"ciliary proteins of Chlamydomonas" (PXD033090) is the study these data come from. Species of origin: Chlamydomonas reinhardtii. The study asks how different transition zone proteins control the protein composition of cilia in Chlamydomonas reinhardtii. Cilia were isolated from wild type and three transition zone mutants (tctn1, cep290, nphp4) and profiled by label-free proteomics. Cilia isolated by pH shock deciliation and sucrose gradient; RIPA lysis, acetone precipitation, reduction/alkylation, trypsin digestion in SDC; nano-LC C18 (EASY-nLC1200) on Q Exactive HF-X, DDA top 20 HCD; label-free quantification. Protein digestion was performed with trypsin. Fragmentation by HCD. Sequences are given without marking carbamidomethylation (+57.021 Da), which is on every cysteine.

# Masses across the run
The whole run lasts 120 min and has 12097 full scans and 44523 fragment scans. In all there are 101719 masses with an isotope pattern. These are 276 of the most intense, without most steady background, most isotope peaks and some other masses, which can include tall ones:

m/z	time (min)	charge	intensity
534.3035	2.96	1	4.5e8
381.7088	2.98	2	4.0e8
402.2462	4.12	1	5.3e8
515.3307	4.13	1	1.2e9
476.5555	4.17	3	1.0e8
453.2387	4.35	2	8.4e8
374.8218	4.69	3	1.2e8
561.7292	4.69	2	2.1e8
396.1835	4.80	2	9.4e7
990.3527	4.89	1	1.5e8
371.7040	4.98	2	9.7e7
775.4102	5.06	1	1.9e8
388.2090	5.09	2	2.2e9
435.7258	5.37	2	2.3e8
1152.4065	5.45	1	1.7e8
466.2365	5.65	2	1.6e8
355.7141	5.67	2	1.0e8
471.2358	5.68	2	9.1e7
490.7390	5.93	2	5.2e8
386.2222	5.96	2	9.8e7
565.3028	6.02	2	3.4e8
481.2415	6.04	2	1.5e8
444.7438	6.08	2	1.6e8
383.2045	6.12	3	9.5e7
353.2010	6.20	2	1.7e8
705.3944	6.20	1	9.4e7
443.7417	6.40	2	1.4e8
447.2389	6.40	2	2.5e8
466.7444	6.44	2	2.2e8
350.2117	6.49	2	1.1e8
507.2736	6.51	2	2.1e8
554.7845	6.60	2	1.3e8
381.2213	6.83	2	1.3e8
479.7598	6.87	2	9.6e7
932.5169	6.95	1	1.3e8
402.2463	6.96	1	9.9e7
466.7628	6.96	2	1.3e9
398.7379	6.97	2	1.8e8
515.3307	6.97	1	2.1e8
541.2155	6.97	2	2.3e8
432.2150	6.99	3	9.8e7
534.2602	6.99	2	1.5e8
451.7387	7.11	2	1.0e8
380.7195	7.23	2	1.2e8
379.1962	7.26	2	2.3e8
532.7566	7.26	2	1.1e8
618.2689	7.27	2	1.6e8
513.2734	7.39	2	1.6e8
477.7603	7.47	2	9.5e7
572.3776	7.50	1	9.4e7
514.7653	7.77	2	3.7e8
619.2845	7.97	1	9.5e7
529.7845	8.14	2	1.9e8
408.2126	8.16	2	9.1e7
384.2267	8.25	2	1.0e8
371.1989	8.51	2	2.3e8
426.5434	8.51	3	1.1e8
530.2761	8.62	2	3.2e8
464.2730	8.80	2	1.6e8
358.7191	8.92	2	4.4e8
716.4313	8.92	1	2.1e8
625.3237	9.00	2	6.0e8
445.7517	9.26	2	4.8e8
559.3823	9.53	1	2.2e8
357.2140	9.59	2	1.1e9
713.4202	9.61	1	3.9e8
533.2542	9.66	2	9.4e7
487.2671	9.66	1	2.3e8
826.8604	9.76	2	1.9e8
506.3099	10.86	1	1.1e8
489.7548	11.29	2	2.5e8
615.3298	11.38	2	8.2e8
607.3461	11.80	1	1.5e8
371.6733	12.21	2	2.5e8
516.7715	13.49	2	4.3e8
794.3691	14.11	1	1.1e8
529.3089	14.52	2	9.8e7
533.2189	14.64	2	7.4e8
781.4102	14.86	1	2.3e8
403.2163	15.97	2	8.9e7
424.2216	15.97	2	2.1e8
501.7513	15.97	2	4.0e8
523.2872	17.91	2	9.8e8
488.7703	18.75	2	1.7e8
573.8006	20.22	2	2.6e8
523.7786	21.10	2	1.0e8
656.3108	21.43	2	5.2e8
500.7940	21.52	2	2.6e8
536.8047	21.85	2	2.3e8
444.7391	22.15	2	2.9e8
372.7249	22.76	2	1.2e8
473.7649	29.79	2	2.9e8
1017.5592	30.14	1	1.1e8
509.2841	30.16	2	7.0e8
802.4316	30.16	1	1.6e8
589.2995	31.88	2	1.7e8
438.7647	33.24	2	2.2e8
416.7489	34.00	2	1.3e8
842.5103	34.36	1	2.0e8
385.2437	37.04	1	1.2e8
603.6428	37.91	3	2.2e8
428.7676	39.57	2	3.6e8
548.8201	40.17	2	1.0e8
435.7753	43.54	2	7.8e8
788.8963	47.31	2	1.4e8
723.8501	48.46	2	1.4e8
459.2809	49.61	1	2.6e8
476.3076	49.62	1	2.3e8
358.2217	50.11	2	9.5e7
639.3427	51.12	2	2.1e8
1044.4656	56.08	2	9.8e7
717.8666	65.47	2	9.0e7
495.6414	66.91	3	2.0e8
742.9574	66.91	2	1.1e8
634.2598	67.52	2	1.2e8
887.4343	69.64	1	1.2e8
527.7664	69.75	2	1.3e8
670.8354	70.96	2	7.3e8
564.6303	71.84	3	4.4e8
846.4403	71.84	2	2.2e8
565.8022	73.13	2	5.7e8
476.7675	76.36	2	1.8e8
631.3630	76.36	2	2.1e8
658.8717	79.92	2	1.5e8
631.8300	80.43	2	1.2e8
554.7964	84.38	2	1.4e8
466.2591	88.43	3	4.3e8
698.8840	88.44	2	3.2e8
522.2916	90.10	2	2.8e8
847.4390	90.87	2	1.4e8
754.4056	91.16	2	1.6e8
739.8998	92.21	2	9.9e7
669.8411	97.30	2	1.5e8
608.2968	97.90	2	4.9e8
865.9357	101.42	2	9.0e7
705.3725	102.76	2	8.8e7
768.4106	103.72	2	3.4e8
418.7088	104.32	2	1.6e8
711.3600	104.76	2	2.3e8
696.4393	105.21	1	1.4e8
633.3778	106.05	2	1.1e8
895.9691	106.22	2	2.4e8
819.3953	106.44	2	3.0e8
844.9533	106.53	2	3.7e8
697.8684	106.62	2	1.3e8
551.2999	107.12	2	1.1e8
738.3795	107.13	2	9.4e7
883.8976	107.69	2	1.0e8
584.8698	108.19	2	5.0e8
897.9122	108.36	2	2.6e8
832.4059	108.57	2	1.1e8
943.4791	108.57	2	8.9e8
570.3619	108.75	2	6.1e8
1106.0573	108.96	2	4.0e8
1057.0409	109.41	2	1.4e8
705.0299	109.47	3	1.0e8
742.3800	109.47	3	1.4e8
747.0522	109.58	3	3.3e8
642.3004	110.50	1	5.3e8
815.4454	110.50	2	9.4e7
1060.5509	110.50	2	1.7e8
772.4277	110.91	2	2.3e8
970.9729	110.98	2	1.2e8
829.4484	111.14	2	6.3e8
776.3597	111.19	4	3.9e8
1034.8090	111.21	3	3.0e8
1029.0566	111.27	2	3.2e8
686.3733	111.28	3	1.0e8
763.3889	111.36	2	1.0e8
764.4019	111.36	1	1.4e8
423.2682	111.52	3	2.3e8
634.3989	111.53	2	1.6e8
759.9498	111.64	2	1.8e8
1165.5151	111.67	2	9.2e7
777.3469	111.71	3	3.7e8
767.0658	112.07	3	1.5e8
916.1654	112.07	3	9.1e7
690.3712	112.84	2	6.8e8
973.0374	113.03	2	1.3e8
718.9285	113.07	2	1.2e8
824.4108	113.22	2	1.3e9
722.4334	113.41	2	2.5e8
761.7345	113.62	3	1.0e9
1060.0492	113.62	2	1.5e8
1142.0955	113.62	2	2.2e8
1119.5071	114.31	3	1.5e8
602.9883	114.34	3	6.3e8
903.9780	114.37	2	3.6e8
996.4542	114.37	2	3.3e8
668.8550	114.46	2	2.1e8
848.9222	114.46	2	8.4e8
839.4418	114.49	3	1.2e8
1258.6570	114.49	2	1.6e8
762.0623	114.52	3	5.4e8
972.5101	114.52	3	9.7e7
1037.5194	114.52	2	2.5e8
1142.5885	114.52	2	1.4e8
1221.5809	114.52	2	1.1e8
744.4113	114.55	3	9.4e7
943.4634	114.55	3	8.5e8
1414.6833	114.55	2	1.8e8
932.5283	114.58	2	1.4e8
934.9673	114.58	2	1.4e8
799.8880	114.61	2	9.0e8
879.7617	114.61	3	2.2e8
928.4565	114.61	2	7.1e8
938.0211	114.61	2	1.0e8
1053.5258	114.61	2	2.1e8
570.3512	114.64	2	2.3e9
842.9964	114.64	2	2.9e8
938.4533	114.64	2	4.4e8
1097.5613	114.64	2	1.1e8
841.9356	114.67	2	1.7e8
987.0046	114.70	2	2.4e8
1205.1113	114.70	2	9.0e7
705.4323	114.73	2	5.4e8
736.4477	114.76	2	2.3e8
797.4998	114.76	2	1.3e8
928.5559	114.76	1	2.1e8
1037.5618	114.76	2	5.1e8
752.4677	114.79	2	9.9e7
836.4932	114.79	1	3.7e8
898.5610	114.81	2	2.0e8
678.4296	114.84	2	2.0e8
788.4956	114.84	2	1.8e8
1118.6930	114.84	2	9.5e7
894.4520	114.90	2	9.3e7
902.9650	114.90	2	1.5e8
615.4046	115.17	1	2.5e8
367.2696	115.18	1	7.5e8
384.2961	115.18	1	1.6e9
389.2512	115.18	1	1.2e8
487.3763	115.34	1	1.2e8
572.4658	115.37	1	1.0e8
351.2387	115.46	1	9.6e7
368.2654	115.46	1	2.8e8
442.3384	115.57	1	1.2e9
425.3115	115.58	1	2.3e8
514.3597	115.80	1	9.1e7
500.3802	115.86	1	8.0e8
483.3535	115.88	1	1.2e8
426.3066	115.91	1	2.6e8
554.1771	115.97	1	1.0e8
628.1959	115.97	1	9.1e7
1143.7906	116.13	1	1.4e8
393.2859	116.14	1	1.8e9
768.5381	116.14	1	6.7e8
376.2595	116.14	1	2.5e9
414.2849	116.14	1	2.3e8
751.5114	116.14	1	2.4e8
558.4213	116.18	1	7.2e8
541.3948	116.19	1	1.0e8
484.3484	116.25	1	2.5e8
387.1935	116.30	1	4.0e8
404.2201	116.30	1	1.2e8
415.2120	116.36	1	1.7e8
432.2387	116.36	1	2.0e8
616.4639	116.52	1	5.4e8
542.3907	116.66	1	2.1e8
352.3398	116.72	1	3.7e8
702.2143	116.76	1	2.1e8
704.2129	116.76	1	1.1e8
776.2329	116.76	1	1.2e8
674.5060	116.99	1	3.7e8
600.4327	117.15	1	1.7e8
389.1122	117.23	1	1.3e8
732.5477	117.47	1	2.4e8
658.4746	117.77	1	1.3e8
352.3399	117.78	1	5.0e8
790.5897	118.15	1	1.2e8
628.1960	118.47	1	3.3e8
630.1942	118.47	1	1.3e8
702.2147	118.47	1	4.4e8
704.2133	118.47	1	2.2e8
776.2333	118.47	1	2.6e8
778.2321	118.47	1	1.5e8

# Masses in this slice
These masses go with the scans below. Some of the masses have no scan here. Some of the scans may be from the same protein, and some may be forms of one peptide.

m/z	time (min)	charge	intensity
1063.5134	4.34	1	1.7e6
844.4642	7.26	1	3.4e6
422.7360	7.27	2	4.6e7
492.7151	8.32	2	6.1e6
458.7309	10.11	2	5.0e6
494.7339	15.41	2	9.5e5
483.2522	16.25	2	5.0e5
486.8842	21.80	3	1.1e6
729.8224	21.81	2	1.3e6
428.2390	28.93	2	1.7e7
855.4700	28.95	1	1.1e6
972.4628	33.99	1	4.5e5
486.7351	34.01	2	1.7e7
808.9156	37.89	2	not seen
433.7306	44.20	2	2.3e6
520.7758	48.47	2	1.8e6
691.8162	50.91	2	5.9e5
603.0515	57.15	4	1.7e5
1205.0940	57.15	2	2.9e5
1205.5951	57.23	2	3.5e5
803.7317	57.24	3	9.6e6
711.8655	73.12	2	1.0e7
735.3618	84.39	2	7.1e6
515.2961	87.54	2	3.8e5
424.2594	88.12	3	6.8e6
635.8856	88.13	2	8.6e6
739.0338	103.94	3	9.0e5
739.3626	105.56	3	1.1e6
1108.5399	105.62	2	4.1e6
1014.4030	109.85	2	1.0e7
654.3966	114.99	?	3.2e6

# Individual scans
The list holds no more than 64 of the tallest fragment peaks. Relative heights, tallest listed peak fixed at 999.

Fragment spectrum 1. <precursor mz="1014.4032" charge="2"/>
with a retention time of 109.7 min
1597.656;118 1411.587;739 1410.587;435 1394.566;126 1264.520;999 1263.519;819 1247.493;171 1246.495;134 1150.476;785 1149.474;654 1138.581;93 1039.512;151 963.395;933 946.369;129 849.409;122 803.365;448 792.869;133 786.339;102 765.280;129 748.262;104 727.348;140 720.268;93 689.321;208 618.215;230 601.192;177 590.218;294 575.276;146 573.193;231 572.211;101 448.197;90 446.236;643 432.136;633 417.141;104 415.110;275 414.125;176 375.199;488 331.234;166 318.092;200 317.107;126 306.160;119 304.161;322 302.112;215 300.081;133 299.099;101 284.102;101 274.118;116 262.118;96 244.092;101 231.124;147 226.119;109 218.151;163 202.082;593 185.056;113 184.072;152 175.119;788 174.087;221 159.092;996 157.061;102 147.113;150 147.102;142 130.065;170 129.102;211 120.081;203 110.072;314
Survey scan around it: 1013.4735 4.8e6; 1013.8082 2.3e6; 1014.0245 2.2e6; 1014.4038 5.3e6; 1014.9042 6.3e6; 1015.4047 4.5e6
Shortlist:
1. NSDDWFNWCNNEAAER (99%)
Source protein: Dynein alpha chain, flagellar outer arm (ODA11, Q39610)
Matched peaks:
- 120.081: F immonium
- 159.092: W immonium
- 174.087: a2
- 175.119: y1
- 184.072: b2-H2O
- 185.056: b2-NH3
- 202.082: b2
- 244.092: int. NE
- 262.118: int. FN
- 274.118: int. DW-CO
- 299.099: b3-H2O
- 300.081: b3-NH3
- 302.112: int. DW
- 304.161: y2
- 317.107: b3
- 318.092: int. SDD
- 375.199: y3
- 414.125: b4-H2O
- 415.110: b4-NH3
- 417.141: int. DDW
- 432.136: b4
- 446.236: y4
- 448.197: int. WFN
- 575.276: y5
- 590.218: a5
- 601.192: b5-NH3
- 618.215: b5
- 689.321: y6
- 748.262: b6-NH3
- 765.280: b6
- 786.339: y7-NH3
- 803.365: y7
- 946.369: y8-NH3
- 963.395: y8
- 1149.474: y9
- 1150.476: y9 isotope
- 1246.495: y10-NH3
- 1247.493: y10-NH3 isotope
- 1263.519: y10
- 1264.520: y10 isotope
- 1410.587: y11
- 1411.587: y11 isotope

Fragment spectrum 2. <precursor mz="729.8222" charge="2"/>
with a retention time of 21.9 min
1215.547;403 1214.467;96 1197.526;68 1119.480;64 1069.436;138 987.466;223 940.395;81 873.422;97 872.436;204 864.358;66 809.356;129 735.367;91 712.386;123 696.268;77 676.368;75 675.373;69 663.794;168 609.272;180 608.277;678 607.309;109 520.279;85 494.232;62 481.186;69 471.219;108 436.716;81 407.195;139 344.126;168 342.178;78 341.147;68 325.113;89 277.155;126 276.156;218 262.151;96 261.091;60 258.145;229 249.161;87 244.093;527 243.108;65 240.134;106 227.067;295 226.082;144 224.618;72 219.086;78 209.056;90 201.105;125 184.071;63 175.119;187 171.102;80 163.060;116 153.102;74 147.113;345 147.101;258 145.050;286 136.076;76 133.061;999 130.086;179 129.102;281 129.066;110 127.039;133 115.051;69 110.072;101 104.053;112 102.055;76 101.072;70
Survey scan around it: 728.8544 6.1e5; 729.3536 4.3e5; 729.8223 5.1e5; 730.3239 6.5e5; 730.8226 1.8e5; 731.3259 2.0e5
Shortlist:
1. DQPMDHQSLMEK (99%)
Source protein: Dynein alpha chain, flagellar outer arm (ODA11, Q39610)
Matched peaks:
- 101.072: Q immonium
- 102.055: E immonium
- 104.053: M immonium
- 110.072: H immonium
- 129.102: y1-H2O
- 130.086: y1-NH3
- 147.113: y1
- 226.082: b2-H2O
- 227.067: b2-NH3
- 244.093: b2
- 258.145: y2-H2O
- 261.091: int. ME
- 276.156: y2
- 341.147: b3
- 344.126: int. PMD
- 407.195: y3
- 436.716: y7 2+
- 481.186: int. PMDH
- 494.232: y8 2+
- 520.279: y4
- 607.309: y5
- 608.277: y10 2+
- 663.794: y11-NH3 2+
- 735.367: y6
- 872.436: y7
- 987.466: y8
- 1197.526: y10-H2O
- 1215.547: y10

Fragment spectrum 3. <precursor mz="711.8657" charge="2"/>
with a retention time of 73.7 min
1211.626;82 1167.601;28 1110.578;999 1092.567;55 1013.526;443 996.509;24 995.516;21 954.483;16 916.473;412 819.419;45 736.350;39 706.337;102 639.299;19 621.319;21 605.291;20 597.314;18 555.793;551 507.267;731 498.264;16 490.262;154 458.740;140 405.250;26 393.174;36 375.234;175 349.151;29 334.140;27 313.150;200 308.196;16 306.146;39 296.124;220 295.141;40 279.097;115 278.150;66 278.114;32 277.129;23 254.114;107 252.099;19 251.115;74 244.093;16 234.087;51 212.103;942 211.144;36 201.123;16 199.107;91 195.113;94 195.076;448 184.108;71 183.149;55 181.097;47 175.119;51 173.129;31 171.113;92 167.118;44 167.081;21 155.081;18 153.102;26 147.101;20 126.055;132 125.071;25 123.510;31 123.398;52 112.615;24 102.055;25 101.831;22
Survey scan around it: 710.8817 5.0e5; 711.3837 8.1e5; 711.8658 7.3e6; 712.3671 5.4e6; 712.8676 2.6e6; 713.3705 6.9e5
Shortlist:
1. NPTPPPITDDLSR (99%)
Source protein: Dynein alpha chain, flagellar outer arm (ODA11, Q39610)
Matched peaks:
- 167.118: int. PP-CO
- 171.113: int. PT-CO
- 173.129: int. LS-CO
- 175.119: y1
- 181.097: int. PT-H2O
- 183.149: int. PI-CO
- 184.108: a2
- 195.076: b2-NH3
- 195.113: int. PP
- 199.107: int. PT
- 201.123: int. LS
- 211.144: int. PI
- 212.103: b2
- 295.141: b3-H2O
- 296.124: b3-NH3
- 308.196: int. PPI
- 313.150: b3
- 375.234: y3
- 393.174: b4-NH3
- 405.250: int. PPPI
- 458.740: y8 2+
- 490.262: y4
- 498.264: y9-H2O 2+
- 507.267: y9 2+
- 555.793: y10 2+
- 597.314: y11-H2O 2+
- 605.291: y5
- 621.319: int. PPPITD
- 639.299: int. PPITDD
- 706.337: y6
- 819.419: y7
- 916.473: y8
- 995.516: y9-H2O
- 1013.526: y9
- 1092.567: y10-H2O
- 1110.578: y10
- 1211.626: y11

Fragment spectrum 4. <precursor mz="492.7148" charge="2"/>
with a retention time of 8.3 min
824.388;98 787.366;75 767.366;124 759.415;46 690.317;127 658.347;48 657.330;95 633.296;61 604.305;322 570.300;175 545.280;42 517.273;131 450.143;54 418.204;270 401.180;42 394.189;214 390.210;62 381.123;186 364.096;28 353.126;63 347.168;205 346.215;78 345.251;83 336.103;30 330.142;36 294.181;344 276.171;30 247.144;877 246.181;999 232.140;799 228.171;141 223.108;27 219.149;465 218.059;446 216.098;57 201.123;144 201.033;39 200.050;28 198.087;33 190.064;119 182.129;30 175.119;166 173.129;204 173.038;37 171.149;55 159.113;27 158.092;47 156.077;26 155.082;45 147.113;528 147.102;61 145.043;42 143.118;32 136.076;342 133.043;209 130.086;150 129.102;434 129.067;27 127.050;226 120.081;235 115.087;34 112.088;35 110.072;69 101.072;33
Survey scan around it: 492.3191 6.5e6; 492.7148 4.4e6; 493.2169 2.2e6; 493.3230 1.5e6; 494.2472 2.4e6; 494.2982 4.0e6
Shortlist:
1. CGYSVAN(deam)GR (98%)
Source protein: Dynein alpha chain, flagellar outer arm (ODA11, Q39610)
Matched peaks:
- 112.088: R-NH3 immonium
- 133.043: a1
- 136.076: Y immonium
- 158.092: y1-NH3
- 175.119: y1
- 190.064: a2
- 200.050: b2-H2O
- 218.059: b2
- 232.140: y2
- 330.142: y3-NH3
- 347.168: y3
- 353.126: a3
- 381.123: b3
- 401.180: y4-NH3
- 418.204: y4
- 450.143: b4-H2O
- 517.273: y5
- 604.305: y6
- 767.366: y7
- 824.388: y8

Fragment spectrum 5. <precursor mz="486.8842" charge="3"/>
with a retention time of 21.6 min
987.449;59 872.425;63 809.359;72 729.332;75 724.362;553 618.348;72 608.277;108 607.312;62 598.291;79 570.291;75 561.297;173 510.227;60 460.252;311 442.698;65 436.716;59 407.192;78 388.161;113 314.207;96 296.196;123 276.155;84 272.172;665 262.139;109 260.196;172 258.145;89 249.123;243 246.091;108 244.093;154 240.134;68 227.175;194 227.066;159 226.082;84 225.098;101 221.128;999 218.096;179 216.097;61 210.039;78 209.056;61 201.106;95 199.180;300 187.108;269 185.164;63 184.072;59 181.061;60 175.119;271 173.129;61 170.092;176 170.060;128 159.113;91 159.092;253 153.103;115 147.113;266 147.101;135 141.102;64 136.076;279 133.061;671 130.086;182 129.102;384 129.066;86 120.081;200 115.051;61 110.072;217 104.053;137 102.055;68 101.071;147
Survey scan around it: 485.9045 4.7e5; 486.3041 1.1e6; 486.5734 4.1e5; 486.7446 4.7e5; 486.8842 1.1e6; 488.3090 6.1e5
Same neutral mass as scan 2, in a different charge state and at about the same time. The peaks in common include scan 2's y1, y2, y3, y5, y7, y7 2+, y8 and y10 2+.
Shortlist:
1. DQPMDHQSLMEK (99%)
Source protein: Dynein alpha chain, flagellar outer arm (ODA11, Q39610)
Matched peaks:
- 101.071: Q immonium
- 102.055: E immonium
- 104.053: M immonium
- 110.072: H immonium
- 129.102: y1-H2O
- 130.086: y1-NH3
- 147.113: y1
- 216.097: a2
- 226.082: b2-H2O
- 227.066: b2-NH3
- 244.093: b2
- 258.145: y2-H2O
- 276.155: y2
- 407.192: y3
- 436.716: y7 2+
- 607.312: y5
- 608.277: y10 2+
- 872.425: y7
- 987.449: y8

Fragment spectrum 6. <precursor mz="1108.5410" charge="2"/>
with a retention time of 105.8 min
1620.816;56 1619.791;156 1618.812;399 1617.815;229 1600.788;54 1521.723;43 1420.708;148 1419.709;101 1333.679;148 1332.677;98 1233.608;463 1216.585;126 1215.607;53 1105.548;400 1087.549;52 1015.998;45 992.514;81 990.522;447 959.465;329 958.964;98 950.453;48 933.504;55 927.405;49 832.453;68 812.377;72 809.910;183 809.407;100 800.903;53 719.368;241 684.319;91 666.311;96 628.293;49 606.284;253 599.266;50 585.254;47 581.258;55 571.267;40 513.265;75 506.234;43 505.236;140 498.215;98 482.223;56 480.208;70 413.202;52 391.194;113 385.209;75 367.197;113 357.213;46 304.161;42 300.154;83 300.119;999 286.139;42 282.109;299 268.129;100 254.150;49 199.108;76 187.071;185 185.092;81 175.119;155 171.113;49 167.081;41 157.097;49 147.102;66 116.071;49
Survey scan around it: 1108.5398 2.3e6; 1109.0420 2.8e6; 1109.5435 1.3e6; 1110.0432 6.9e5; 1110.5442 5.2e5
Shortlist:
1. EGLPSDPTSVQN(deam)GTILTNSER (99%)
Source protein: Dynein alpha chain, flagellar outer arm (ODA11, Q39610)
Matched peaks:
- 157.097: int. PS-CO
- 167.081: int. PS-H2O
- 171.113: int. GL
- 175.119: y1
- 185.092: int. PS
- 187.071: b2
- 199.108: int. PT
- 268.129: int. PTS-H2O
- 282.109: int. PSD-H2O
- 286.139: int. PTS
- 300.119: int. PSD
- 300.154: b3
- 304.161: y2
- 385.209: int. PTSV
- 391.194: y3
- 413.202: int. LPSD
- 505.236: y4
- 513.265: int. PTSVQ
- 581.258: b6-H2O
- 585.254: int. PSDPTS
- 599.266: b6
- 606.284: y5
- 628.293: int. PTSVQN(deam)
- 719.368: y6
- 809.407: y15 2+
- 809.910: y15 2+ isotope
- 832.453: y7
- 933.504: y8
- 950.453: y18-NH3 2+
- 958.964: y18 2+
- 990.522: y9
- 1105.548: y10
- 1215.607: y11-H2O
- 1216.585: y11-NH3
- 1233.608: y11
- 1332.677: y12
- 1333.679: y12 isotope
- 1419.709: y13
- 1420.708: y13 isotope
- 1600.788: y15-NH3
- 1617.815: y15
- 1618.812: y15 isotope

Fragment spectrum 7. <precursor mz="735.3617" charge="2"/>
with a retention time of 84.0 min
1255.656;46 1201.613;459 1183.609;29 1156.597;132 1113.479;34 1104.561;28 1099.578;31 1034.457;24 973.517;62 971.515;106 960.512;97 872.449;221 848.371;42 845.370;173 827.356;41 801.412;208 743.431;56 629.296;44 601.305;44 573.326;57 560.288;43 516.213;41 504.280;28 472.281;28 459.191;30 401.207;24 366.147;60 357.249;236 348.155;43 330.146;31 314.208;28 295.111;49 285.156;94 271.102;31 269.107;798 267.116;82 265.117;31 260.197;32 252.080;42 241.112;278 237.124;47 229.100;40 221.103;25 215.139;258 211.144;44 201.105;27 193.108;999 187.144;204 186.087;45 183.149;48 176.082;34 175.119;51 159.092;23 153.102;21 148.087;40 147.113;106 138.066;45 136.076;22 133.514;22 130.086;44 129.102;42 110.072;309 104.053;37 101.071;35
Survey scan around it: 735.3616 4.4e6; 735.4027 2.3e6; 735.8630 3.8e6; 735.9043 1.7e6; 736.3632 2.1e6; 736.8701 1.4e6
Shortlist:
1. HMPMTEGITDPLK (99%)
Source protein: Dynein alpha chain, flagellar outer arm (ODA11, Q39610)
Matched peaks:
- 104.053: M immonium
- 110.072: H immonium
- 129.102: y1-H2O
- 130.086: y1-NH3
- 147.113: y1
- 183.149: int. PL-CO
- 187.144: int. IT-CO
- 201.105: int. MP-CO
- 211.144: int. PL
- 215.139: int. IT
- 229.100: int. MP
- 241.112: a2
- 260.197: y2
- 269.107: b2
- 330.146: int. PMT
- 357.249: y3
- 459.191: int. PMTE
- 472.281: y4
- 516.213: int. PMTEG
- 573.326: y5
- 601.305: y11 2+
- 629.296: int. PMTEGI
- 743.431: y7
- 973.517: y9
- 1104.561: y10
- 1113.479: b10
- 1183.609: y11-H2O
- 1201.613: y11

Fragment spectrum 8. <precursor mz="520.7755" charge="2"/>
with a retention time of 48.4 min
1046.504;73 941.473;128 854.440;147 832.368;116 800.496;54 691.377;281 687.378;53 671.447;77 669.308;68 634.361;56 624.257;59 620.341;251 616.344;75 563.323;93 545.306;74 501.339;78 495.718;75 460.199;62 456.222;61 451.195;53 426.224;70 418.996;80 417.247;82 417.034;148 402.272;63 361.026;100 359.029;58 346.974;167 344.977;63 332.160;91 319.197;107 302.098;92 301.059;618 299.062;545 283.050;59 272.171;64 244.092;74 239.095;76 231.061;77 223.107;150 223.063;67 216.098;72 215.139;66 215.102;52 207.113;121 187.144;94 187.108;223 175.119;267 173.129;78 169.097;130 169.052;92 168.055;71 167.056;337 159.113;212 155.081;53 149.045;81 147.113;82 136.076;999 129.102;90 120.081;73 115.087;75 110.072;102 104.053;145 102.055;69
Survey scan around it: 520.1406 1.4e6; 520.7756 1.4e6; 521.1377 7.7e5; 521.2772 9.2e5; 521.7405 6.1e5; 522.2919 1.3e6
Shortlist:
1. VSYAGPFTAK (99%)
Source protein: Dynein alpha chain, flagellar outer arm (ODA11, Q39610)
Matched peaks:
- 120.081: F immonium
- 129.102: y1-H2O
- 136.076: Y immonium
- 147.113: y1
- 159.113: a2
- 169.097: b2-H2O
- 187.108: b2
- 319.197: y3
- 332.160: b3-H2O
- 545.306: y5-H2O
- 563.323: y5
- 620.341: y6
- 691.377: y7
- 854.440: y8
- 941.473: y9

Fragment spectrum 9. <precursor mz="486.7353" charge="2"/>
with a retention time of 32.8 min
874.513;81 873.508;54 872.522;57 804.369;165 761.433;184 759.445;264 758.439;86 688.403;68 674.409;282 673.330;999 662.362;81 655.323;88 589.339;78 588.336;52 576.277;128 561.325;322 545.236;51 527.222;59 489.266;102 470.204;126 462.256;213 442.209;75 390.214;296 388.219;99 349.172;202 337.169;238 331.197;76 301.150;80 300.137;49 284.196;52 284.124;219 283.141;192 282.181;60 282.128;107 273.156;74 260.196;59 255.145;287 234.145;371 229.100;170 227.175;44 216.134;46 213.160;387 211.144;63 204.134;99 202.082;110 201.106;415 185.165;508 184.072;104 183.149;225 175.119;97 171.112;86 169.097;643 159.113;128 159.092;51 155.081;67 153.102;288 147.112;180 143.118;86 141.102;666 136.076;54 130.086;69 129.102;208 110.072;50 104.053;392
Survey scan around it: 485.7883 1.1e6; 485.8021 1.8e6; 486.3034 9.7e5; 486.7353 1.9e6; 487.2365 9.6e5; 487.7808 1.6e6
Shortlist:
1. APMPGEWGK (99%)
Source protein: Dynein alpha chain, flagellar outer arm (ODA11, Q39610)
Matched peaks:
- 104.053: M immonium
- 129.102: y1-H2O
- 130.086: y1-NH3
- 141.102: a2
- 147.112: y1
- 159.092: W immonium
- 169.097: b2
- 204.134: y2
- 282.128: b3-H2O
- 284.124: int. PGE
- 300.137: b3
- 337.169: y6 2+
- 390.214: y3
- 442.209: y8-H2O 2+
- 470.204: int. PGEW
- 527.222: int. PGEWG
- 576.277: y5
- 655.323: y6-H2O
- 673.330: y6
- 804.369: y7
Probable second peptide in the scan: VLAVVTGPSK (2+, m/z 485.80): b2 213.160, y2 234.145, b3 284.196, y3 331.197, y4 388.219, y5 489.266, y6 588.336, y8 758.439

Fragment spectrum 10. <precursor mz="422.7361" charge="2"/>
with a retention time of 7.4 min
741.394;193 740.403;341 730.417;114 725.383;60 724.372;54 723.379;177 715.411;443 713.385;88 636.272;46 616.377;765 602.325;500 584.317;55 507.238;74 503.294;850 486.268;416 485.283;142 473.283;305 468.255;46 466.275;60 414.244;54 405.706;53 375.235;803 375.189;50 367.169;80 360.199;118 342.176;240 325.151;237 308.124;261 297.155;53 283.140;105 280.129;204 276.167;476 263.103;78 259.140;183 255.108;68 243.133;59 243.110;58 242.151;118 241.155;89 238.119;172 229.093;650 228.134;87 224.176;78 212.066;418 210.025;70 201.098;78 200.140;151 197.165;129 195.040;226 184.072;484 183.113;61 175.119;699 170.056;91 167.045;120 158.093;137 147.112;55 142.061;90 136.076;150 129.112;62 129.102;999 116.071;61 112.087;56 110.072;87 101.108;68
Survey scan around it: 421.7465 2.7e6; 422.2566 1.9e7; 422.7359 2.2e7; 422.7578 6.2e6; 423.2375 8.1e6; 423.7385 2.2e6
Shortlist:
1. NNLQVTR (99%)
Source protein: Dynein alpha chain, flagellar outer arm (ODA11, Q39610)
Matched peaks:
- 112.087: R-NH3 immonium
- 129.112: R immonium
- 158.093: y1-NH3
- 175.119: y1
- 200.140: int. NL-CO
- 201.098: a2
- 212.066: b2-NH3
- 228.134: int. NL
- 229.093: b2
- 242.151: int. LQ
- 259.140: y2-NH3
- 276.167: y2
- 325.151: b3-NH3
- 342.176: b3
- 375.235: y3
- 485.283: y4-H2O
- 486.268: y4-NH3
- 503.294: y4
- 616.377: y5
- 730.417: y6
Probable second peptide in the scan: KLELANR (2+, m/z 422.26): y3 360.199, y4 473.283, y5 602.325, y6 715.411

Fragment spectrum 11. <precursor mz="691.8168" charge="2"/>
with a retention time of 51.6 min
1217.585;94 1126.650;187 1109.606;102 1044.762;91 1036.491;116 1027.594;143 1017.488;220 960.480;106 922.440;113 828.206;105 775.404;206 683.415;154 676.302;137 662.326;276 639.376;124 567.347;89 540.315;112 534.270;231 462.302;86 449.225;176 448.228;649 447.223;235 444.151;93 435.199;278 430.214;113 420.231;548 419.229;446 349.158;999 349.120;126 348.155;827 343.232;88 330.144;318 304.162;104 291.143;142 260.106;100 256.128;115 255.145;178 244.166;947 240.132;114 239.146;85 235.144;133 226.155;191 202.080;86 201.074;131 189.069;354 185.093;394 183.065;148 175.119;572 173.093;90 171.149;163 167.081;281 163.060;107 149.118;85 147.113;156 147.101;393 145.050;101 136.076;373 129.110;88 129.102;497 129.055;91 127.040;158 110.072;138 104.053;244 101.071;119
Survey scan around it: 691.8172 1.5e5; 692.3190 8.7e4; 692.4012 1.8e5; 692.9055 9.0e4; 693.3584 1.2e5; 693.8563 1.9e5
Shortlist:
1. MGASNM(ox)LQVMER (99%)
Source protein: Dynein alpha chain, flagellar outer arm (ODA11, Q39610)
Matched peaks:
- 101.071: Q immonium
- 104.053: M immonium
- 175.119: y1
- 189.069: b2
- 260.106: b3
- 304.162: y2
- 435.199: y3
- 444.151: b5-NH3
- 534.270: y4
- 662.326: y5
- 775.404: y6
- 922.440: y7
- 1036.491: y8

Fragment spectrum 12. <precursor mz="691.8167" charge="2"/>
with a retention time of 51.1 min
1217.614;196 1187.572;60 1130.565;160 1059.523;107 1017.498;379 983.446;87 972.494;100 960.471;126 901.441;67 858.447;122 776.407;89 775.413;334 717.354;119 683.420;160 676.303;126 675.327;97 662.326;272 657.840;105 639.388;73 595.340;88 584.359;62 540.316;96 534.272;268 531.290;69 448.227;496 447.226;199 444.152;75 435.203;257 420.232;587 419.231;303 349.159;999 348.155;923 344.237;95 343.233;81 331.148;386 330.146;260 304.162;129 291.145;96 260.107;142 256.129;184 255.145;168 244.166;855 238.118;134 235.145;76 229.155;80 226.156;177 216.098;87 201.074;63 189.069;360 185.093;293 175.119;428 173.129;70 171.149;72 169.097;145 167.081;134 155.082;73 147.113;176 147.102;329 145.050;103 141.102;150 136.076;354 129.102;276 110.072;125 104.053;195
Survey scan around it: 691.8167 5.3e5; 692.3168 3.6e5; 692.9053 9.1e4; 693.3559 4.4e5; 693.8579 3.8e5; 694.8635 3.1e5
The same precursor as scan 11. Recurring here: that scan's b2, b3, y1, y2, y3, y4, y5 and y6.
Shortlist:
1. MGASNM(ox)LQVMER (99%)
Source protein: Dynein alpha chain, flagellar outer arm (ODA11, Q39610)
Matched peaks:
- 104.053: M immonium
- 175.119: y1
- 189.069: b2
- 260.107: b3
- 304.162: y2
- 435.203: y3
- 444.152: b5-NH3
- 534.272: y4
- 662.326: y5
- 775.413: y6
- 858.447: y7-CH4SO
- 972.494: y8-CH4SO
- 1059.523: y9-CH4SO
- 1130.565: y10-CH4SO

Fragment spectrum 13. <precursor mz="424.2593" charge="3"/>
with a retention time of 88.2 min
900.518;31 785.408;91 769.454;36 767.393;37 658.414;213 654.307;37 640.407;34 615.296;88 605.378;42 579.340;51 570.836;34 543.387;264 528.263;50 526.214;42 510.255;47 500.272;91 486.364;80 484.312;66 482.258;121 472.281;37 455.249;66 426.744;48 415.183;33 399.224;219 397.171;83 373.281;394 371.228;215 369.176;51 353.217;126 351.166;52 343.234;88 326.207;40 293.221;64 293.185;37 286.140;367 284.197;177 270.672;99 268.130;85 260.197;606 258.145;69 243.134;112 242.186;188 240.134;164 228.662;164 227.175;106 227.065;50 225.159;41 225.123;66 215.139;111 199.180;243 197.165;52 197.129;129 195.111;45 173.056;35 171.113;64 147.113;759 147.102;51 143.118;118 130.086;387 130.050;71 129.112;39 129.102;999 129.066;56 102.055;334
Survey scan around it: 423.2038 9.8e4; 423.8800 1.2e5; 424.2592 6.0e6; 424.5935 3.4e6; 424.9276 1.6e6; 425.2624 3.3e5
Shortlist:
1. LKELEDGLLLK (99%)
Source protein: Dynein alpha chain, flagellar outer arm (ODA11, Q39610)
Matched peaks:
- 102.055: E immonium
- 129.102: y1-H2O
- 130.086: y1-NH3
- 143.118: int. GL-CO
- 147.113: y1
- 171.113: int. GL
- 173.056: int. DG
- 199.180: int. LL-CO
- 215.139: int. EL-CO
- 225.123: int. EL-H2O
- 225.159: b2-NH3
- 227.175: int. LL
- 240.134: int. KE-H2O
- 242.186: b2
- 243.134: int. EL
- 258.145: int. KE
- 260.197: y2
- 284.197: int. GLL
- 286.140: int. DGL
- 343.234: a3
- 353.217: b3-H2O
- 371.228: b3
- 373.281: y3
- 399.224: int. DGLL
- 415.183: int. LEDG
- 484.312: b4
- 486.364: y4
- 500.272: int. KELE
- 543.387: y5
- 579.340: y10 2+
- 640.407: y6-H2O
- 658.414: y6
- 767.393: b7-H2O
- 785.408: b7

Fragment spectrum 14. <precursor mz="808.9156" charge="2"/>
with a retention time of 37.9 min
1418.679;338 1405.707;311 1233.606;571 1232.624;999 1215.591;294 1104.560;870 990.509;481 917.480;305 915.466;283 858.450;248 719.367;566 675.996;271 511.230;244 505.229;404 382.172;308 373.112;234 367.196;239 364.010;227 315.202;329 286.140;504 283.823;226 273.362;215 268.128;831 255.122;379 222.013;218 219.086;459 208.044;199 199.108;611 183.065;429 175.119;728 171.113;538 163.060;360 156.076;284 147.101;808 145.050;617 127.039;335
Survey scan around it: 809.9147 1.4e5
Against scan 6, this peptide measures about 599.25 Da lighter. Recurring here: that scan's y1, y4, y6 and y9.
Shortlist:
1. PTSVQNGTILTNSER (99%)
Source protein: Dynein alpha chain, flagellar outer arm (ODA11, Q39610)
Matched peaks:
- 171.113: a2
- 175.119: y1
- 199.108: b2
- 268.128: b3-H2O
- 286.140: b3
- 367.196: b4-H2O
- 505.229: y4
- 719.367: y6
- 990.509: y9
- 1104.560: y10
- 1215.591: y11-NH3
- 1232.624: y11

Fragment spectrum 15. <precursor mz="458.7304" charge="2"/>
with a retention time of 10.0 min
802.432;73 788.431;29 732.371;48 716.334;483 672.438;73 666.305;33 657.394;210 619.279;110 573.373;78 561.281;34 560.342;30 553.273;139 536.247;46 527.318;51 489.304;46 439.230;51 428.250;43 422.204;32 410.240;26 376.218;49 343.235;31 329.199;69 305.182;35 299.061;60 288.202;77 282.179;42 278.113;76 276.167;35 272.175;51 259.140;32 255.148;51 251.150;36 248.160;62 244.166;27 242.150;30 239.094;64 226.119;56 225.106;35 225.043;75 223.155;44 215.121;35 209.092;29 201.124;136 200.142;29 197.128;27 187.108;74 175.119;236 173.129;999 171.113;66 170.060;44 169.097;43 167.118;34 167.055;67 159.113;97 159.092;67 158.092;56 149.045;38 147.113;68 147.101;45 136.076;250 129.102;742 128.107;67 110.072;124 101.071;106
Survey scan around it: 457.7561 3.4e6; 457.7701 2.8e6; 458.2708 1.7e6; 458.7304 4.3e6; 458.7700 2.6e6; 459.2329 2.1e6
Shortlist:
1. TVYNYTR (99%)
Source protein: Dynein alpha chain, flagellar outer arm (ODA11, Q39610)
Matched peaks:
- 136.076: Y immonium
- 158.092: y1-NH3
- 173.129: a2
- 175.119: y1
- 201.124: b2
- 259.140: y2-NH3
- 276.167: y2
- 278.113: int. YN
- 422.204: y3-NH3
- 439.230: y3
- 536.247: y4-NH3
- 553.273: y4
- 716.334: y5

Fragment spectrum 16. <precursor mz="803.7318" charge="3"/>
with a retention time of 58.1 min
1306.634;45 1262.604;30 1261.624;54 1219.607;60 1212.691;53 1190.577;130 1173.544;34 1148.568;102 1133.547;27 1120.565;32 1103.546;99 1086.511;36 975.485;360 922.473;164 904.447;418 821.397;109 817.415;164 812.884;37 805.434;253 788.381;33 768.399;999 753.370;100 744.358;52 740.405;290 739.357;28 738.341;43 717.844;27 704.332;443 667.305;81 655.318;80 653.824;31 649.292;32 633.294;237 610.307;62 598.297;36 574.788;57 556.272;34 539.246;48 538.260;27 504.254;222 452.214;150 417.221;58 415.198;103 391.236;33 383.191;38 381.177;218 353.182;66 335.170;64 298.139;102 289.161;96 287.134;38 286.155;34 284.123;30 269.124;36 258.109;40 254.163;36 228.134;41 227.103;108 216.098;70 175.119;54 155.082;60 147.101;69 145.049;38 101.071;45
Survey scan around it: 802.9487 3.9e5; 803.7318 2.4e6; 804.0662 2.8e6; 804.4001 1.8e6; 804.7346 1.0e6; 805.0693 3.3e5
Shortlist:
1. RPSQEGLPGPEASQASLAESQGGR (99%)
Source protein: Dynein alpha chain, flagellar outer arm (ODA11, Q39610)
Matched peaks:
- 101.071: Q immonium
- 155.082: int. PG
- 175.119: y1
- 216.098: int. SQ
- 227.103: int. PE
- 254.163: b2
- 258.109: int. QE
- 269.124: int. ASQ-H2O
- 284.123: int. GPE
- 287.134: int. ASQ
- 289.161: y3
- 298.139: int. PEA
- 381.177: int. PGPE
- 417.221: y4
- 452.214: int. PGPEA
- 504.254: y5
- 539.246: int. PGPEAS
- 574.788: b11 2+
- 598.297: b5
- 610.307: b12 2+
- 633.294: y6
- 653.824: b13 2+
- 655.318: b6
- 704.332: y7
- 740.405: a7
- 744.358: y15 2+
- 753.370: b15 2+
- 768.399: b7
- 812.884: y17-NH3 2+
- 817.415: y8
- 821.397: y17 2+
- 904.447: y9
- 922.473: b9
- 975.485: y10
- 1086.511: y11-NH3
- 1103.546: y11
- 1148.568: b11
- 1173.544: y12-NH3
- 1190.577: y12
- 1219.607: b12
- 1261.624: y13
- 1306.634: b13

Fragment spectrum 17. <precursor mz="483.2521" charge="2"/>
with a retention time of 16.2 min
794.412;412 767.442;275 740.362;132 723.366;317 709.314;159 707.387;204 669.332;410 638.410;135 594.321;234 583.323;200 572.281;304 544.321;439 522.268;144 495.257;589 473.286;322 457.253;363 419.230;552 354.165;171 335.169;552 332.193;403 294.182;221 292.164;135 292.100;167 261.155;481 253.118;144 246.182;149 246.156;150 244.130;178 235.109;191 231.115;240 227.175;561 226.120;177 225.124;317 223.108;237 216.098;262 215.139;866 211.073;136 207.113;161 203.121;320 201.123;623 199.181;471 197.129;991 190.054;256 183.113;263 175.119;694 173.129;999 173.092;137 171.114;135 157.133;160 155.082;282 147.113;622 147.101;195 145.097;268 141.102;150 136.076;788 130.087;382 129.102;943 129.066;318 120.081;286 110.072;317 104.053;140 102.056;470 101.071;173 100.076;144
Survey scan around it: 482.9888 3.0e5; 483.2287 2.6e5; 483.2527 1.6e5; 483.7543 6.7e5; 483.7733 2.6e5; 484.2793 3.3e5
Shortlist:
1. EIEVYANK (99%)
Source protein: Dynein alpha chain, flagellar outer arm (ODA11, Q39610)
Matched peaks:
- 102.056: a1
- 129.102: y1-H2O
- 130.087: y1-NH3
- 136.076: Y immonium
- 147.113: y1
- 215.139: a2
- 225.124: b2-H2O
- 244.130: y2-NH3
- 261.155: y2
- 332.193: y3
- 354.165: b3-H2O
- 495.257: y4
- 594.321: y5
- 723.366: y6

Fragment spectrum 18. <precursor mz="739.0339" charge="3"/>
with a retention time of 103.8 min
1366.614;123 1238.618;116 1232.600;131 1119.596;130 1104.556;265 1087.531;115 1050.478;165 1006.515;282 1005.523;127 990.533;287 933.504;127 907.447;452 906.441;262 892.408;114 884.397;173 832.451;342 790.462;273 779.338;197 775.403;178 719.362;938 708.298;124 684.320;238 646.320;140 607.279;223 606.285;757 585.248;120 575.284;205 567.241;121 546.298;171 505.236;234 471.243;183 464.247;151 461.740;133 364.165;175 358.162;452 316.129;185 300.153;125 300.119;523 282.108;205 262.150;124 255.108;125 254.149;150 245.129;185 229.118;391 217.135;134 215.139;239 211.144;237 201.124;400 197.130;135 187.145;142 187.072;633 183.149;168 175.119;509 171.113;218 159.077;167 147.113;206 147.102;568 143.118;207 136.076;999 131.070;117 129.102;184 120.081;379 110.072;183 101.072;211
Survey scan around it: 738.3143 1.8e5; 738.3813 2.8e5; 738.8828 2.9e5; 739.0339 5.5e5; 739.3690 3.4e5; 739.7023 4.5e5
Compared with scan 6, the neutral mass is about 0.99 Da lighter. Shared peaks include scan 6's b3, y1, y4, y5, y6, y7, y8 and y9. Shifted by that mass: that scan's y10 to 1104.556, y11 to 1232.600.
Shortlist:
1. EGLPSDPTSVQNGTILTNSER (99%)
Source protein: Dynein alpha chain, flagellar outer arm (ODA11, Q39610)
Matched peaks:
- 101.072: Q immonium
- 159.077: a2
- 175.119: y1
- 187.072: b2
- 282.108: int. PSD-H2O
- 300.119: int. PSD
- 300.153: b3
- 505.236: y4
- 585.248: int. PSDPTS
- 606.285: y5
- 719.362: y6
- 832.451: y7
- 884.397: b9
- 933.504: y8
- 990.533: y9
- 1006.515: y19-NH3 2+
- 1087.531: y10-NH3
- 1104.556: y10
- 1232.600: y11
- 1366.614: b14-NH3

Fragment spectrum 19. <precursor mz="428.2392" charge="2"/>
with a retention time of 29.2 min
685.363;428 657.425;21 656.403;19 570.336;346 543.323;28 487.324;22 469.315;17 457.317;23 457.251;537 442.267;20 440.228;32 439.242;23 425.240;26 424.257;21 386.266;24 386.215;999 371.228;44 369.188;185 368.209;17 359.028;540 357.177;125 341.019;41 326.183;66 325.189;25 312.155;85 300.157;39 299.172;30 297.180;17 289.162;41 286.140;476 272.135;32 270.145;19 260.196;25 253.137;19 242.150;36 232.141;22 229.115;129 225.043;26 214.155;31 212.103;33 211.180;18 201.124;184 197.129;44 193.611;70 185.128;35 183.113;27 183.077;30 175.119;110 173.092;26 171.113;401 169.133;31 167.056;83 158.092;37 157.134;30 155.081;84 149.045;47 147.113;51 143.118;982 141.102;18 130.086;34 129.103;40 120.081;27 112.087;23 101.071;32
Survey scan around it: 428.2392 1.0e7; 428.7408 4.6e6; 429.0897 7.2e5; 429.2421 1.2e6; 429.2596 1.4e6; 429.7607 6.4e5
Shortlist:
1. GLDLAPGGR (99%)
Source protein: Dynein alpha chain, flagellar outer arm (ODA11, Q39610)
Matched peaks:
- 112.087: R-NH3 immonium
- 143.118: a2
- 155.081: int. PG
- 157.134: int. LA-CO
- 158.092: y1-NH3
- 171.113: b2
- 175.119: y1
- 185.128: int. LA
- 193.611: y4 2+
- 212.103: int. PGG
- 232.141: y2
- 272.135: y3-NH3
- 286.140: b3
- 289.162: y3
- 300.157: int. DLA
- 369.188: y4-NH3
- 386.215: y4
- 440.228: y5-NH3
- 457.251: y5
- 570.336: y6
- 685.363: y7

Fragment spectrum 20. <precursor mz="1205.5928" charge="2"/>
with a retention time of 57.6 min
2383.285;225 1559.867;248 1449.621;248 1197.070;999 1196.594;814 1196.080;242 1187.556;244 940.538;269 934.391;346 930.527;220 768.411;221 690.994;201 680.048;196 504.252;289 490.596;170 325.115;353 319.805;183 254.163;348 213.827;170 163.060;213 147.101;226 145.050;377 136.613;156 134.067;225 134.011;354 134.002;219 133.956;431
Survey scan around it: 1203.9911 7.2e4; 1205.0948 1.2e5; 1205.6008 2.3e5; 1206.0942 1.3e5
Shortlist:
1. RPSQEGLPGPEASQASLAESQGGR at M+1 (60%)
Source protein: Dynein alpha chain, flagellar outer arm (ODA11, Q39610), if the peptide is right
Matched peaks:
- 254.163: b2
- 504.252: y5
- 768.411: b7
- 1196.080: precursor-H2O 2+
- 1196.594: precursor-NH3 2+

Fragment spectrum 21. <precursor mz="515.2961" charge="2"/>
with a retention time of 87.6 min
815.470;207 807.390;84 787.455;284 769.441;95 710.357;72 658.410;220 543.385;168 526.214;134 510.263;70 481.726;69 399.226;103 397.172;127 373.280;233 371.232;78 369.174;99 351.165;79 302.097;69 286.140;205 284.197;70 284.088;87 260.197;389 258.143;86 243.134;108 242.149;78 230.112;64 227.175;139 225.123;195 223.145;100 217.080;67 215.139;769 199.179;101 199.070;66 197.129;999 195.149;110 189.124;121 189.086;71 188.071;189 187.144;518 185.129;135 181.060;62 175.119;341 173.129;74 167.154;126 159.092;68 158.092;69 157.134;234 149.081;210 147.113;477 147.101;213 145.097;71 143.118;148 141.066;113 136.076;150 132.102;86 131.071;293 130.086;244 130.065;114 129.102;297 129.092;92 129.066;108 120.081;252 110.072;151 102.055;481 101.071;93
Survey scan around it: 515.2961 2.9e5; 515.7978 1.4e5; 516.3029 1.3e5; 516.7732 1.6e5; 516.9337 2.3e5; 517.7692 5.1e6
Relative to scan 13, this peptide measures about 241.18 Da lighter. Recurring here: scan 13's y1, y2, y3, y5 and y6. Shifted by that mass: that scan's b4 to 243.134 (b2 here).
Shortlist:
1. ELEDGLLLK (99%)
Source protein: Dynein alpha chain, flagellar outer arm (ODA11, Q39610)
Matched peaks:
- 102.055: a1
- 129.102: y1-H2O
- 130.086: y1-NH3
- 147.113: y1
- 215.139: a2
- 225.123: b2-H2O
- 243.134: b2
- 260.197: y2
- 284.088: int. EDG-H2O
- 284.197: int. GLL
- 286.140: int. DGL
- 302.097: int. EDG
- 373.280: y3
- 399.226: int. DGLL
- 526.214: b5-H2O
- 543.385: y5
- 658.410: y6
- 769.441: y7-H2O
- 787.455: y7

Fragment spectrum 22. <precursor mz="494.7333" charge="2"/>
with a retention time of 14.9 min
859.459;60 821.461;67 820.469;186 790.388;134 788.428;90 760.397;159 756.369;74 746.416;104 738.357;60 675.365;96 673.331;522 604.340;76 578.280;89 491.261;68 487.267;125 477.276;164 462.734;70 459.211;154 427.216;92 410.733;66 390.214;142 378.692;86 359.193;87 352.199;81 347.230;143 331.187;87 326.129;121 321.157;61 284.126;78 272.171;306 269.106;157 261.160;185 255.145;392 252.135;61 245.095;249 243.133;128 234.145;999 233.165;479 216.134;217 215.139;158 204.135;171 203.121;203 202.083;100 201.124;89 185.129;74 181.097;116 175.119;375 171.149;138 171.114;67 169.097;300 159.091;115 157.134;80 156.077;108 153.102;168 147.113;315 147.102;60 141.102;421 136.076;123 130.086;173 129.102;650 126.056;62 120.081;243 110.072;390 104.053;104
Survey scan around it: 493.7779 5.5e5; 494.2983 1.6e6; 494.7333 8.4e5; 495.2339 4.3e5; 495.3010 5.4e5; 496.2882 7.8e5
Relative to scan 9, this peptide measures about 16.00 Da heavier. Shared peaks include that scan's b2, y1, y2, y3 and y6.
Shortlist:
1. APM(ox)PGEWGK (99%)
Source protein: Dynein alpha chain, flagellar outer arm (ODA11, Q39610)
Matched peaks:
- 104.053: M immonium
- 129.102: y1-H2O
- 130.086: y1-NH3
- 141.102: a2
- 147.113: y1
- 159.091: W immonium
- 169.097: b2
- 204.135: y2
- 252.135: b3-CH4SO
- 284.126: int. PGE
- 390.214: y3
- 427.216: y8-CH4SO 2+
- 459.211: y8 2+
- 462.734: precursor-CH4SO 2+
- 673.331: y6
- 756.369: y7-CH4SO

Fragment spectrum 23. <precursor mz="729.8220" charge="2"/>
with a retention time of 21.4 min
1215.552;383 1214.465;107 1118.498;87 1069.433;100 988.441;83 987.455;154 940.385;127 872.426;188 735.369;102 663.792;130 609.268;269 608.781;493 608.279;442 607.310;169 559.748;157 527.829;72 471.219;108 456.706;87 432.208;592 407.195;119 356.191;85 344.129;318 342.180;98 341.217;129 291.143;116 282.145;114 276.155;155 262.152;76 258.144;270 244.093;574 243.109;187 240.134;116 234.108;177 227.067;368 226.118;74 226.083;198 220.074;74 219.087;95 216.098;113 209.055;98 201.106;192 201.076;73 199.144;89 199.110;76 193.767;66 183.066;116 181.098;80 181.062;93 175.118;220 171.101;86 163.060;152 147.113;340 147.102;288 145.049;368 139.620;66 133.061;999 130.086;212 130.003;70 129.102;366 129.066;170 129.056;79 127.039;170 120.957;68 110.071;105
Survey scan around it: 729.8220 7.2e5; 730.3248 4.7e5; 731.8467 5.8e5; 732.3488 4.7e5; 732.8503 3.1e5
The same precursor as scan 2. Shared peaks include that scan's y2, y3, y5, y6, y7, y8, y10 and y10 2+.
Shortlist:
1. DQPMDHQSLMEK (99%)
Source protein: Dynein alpha chain, flagellar outer arm (ODA11, Q39610)
Matched peaks:
- 110.071: H immonium
- 129.102: y1-H2O
- 130.086: y1-NH3
- 147.113: y1
- 216.098: a2
- 226.083: b2-H2O
- 227.067: b2-NH3
- 244.093: b2
- 258.144: y2-H2O
- 276.155: y2
- 344.129: int. PMD
- 407.195: y3
- 559.748: y9 2+
- 607.310: y5
- 608.279: y10 2+
- 608.781: y10 2+ isotope
- 663.792: y11-NH3 2+
- 735.369: y6
- 872.426: y7
- 987.455: y8
- 1118.498: y9
- 1215.552: y10

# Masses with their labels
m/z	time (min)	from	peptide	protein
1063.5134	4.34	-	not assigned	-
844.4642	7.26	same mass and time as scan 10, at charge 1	NNLQVTR	ODA11
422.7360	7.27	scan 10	NNLQVTR	ODA11
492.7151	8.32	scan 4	CGYSVAN(deam)GR	ODA11
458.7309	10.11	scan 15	TVYNYTR	ODA11
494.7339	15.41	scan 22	APM(ox)PGEWGK	ODA11
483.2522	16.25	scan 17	EIEVYANK	ODA11
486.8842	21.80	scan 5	DQPMDHQSLMEK	ODA11
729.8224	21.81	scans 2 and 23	DQPMDHQSLMEK	ODA11
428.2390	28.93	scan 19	GLDLAPGGR	ODA11
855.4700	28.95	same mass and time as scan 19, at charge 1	GLDLAPGGR	ODA11
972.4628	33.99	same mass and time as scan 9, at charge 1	APMPGEWGK	ODA11
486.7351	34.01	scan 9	APMPGEWGK	ODA11
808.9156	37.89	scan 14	PTSVQNGTILTNSER	ODA11
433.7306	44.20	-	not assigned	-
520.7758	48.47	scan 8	VSYAGPFTAK	ODA11
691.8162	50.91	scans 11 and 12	MGASNM(ox)LQVMER	ODA11
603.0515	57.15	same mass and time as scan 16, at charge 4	RPSQEGLPGPEASQASLAESQGGR	ODA11
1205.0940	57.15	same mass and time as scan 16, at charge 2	RPSQEGLPGPEASQASLAESQGGR	ODA11
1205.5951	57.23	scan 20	RPSQEGLPGPEASQASLAESQGGR at M+1 (uncertain)	ODA11, if the peptide is right
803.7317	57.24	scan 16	RPSQEGLPGPEASQASLAESQGGR	ODA11
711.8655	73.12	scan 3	NPTPPPITDDLSR	ODA11
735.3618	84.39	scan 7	HMPMTEGITDPLK	ODA11
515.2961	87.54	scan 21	ELEDGLLLK	ODA11
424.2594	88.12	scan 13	LKELEDGLLLK	ODA11
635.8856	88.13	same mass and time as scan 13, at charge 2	LKELEDGLLLK	ODA11
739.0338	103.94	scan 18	EGLPSDPTSVQNGTILTNSER	ODA11
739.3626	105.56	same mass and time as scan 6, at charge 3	EGLPSDPTSVQN(deam)GTILTNSER	ODA11
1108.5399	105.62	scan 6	EGLPSDPTSVQN(deam)GTILTNSER	ODA11
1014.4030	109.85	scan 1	NSDDWFNWCNNEAAER	ODA11
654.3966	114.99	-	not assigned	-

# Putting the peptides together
- Scans 1, 2, 3, 4, 5, 6, 7, 8, 9, 10, 11, 12, 13, 14, 15, 16, 17, 18, 19, 21, 22 and 23: 17 peptides of Dynein alpha chain, flagellar outer arm (ODA11, Q39610). These scans cover residues 3280-3289, 3306-3318, 3332-3352, 3374-3392, 3510-3520, 3607-3615, 3629-3640, 3651-3674, 3710-3716, 3756-3768, 3797-3821 and 3889-3905 of its 4499 residues. Scan 20 may belong here too.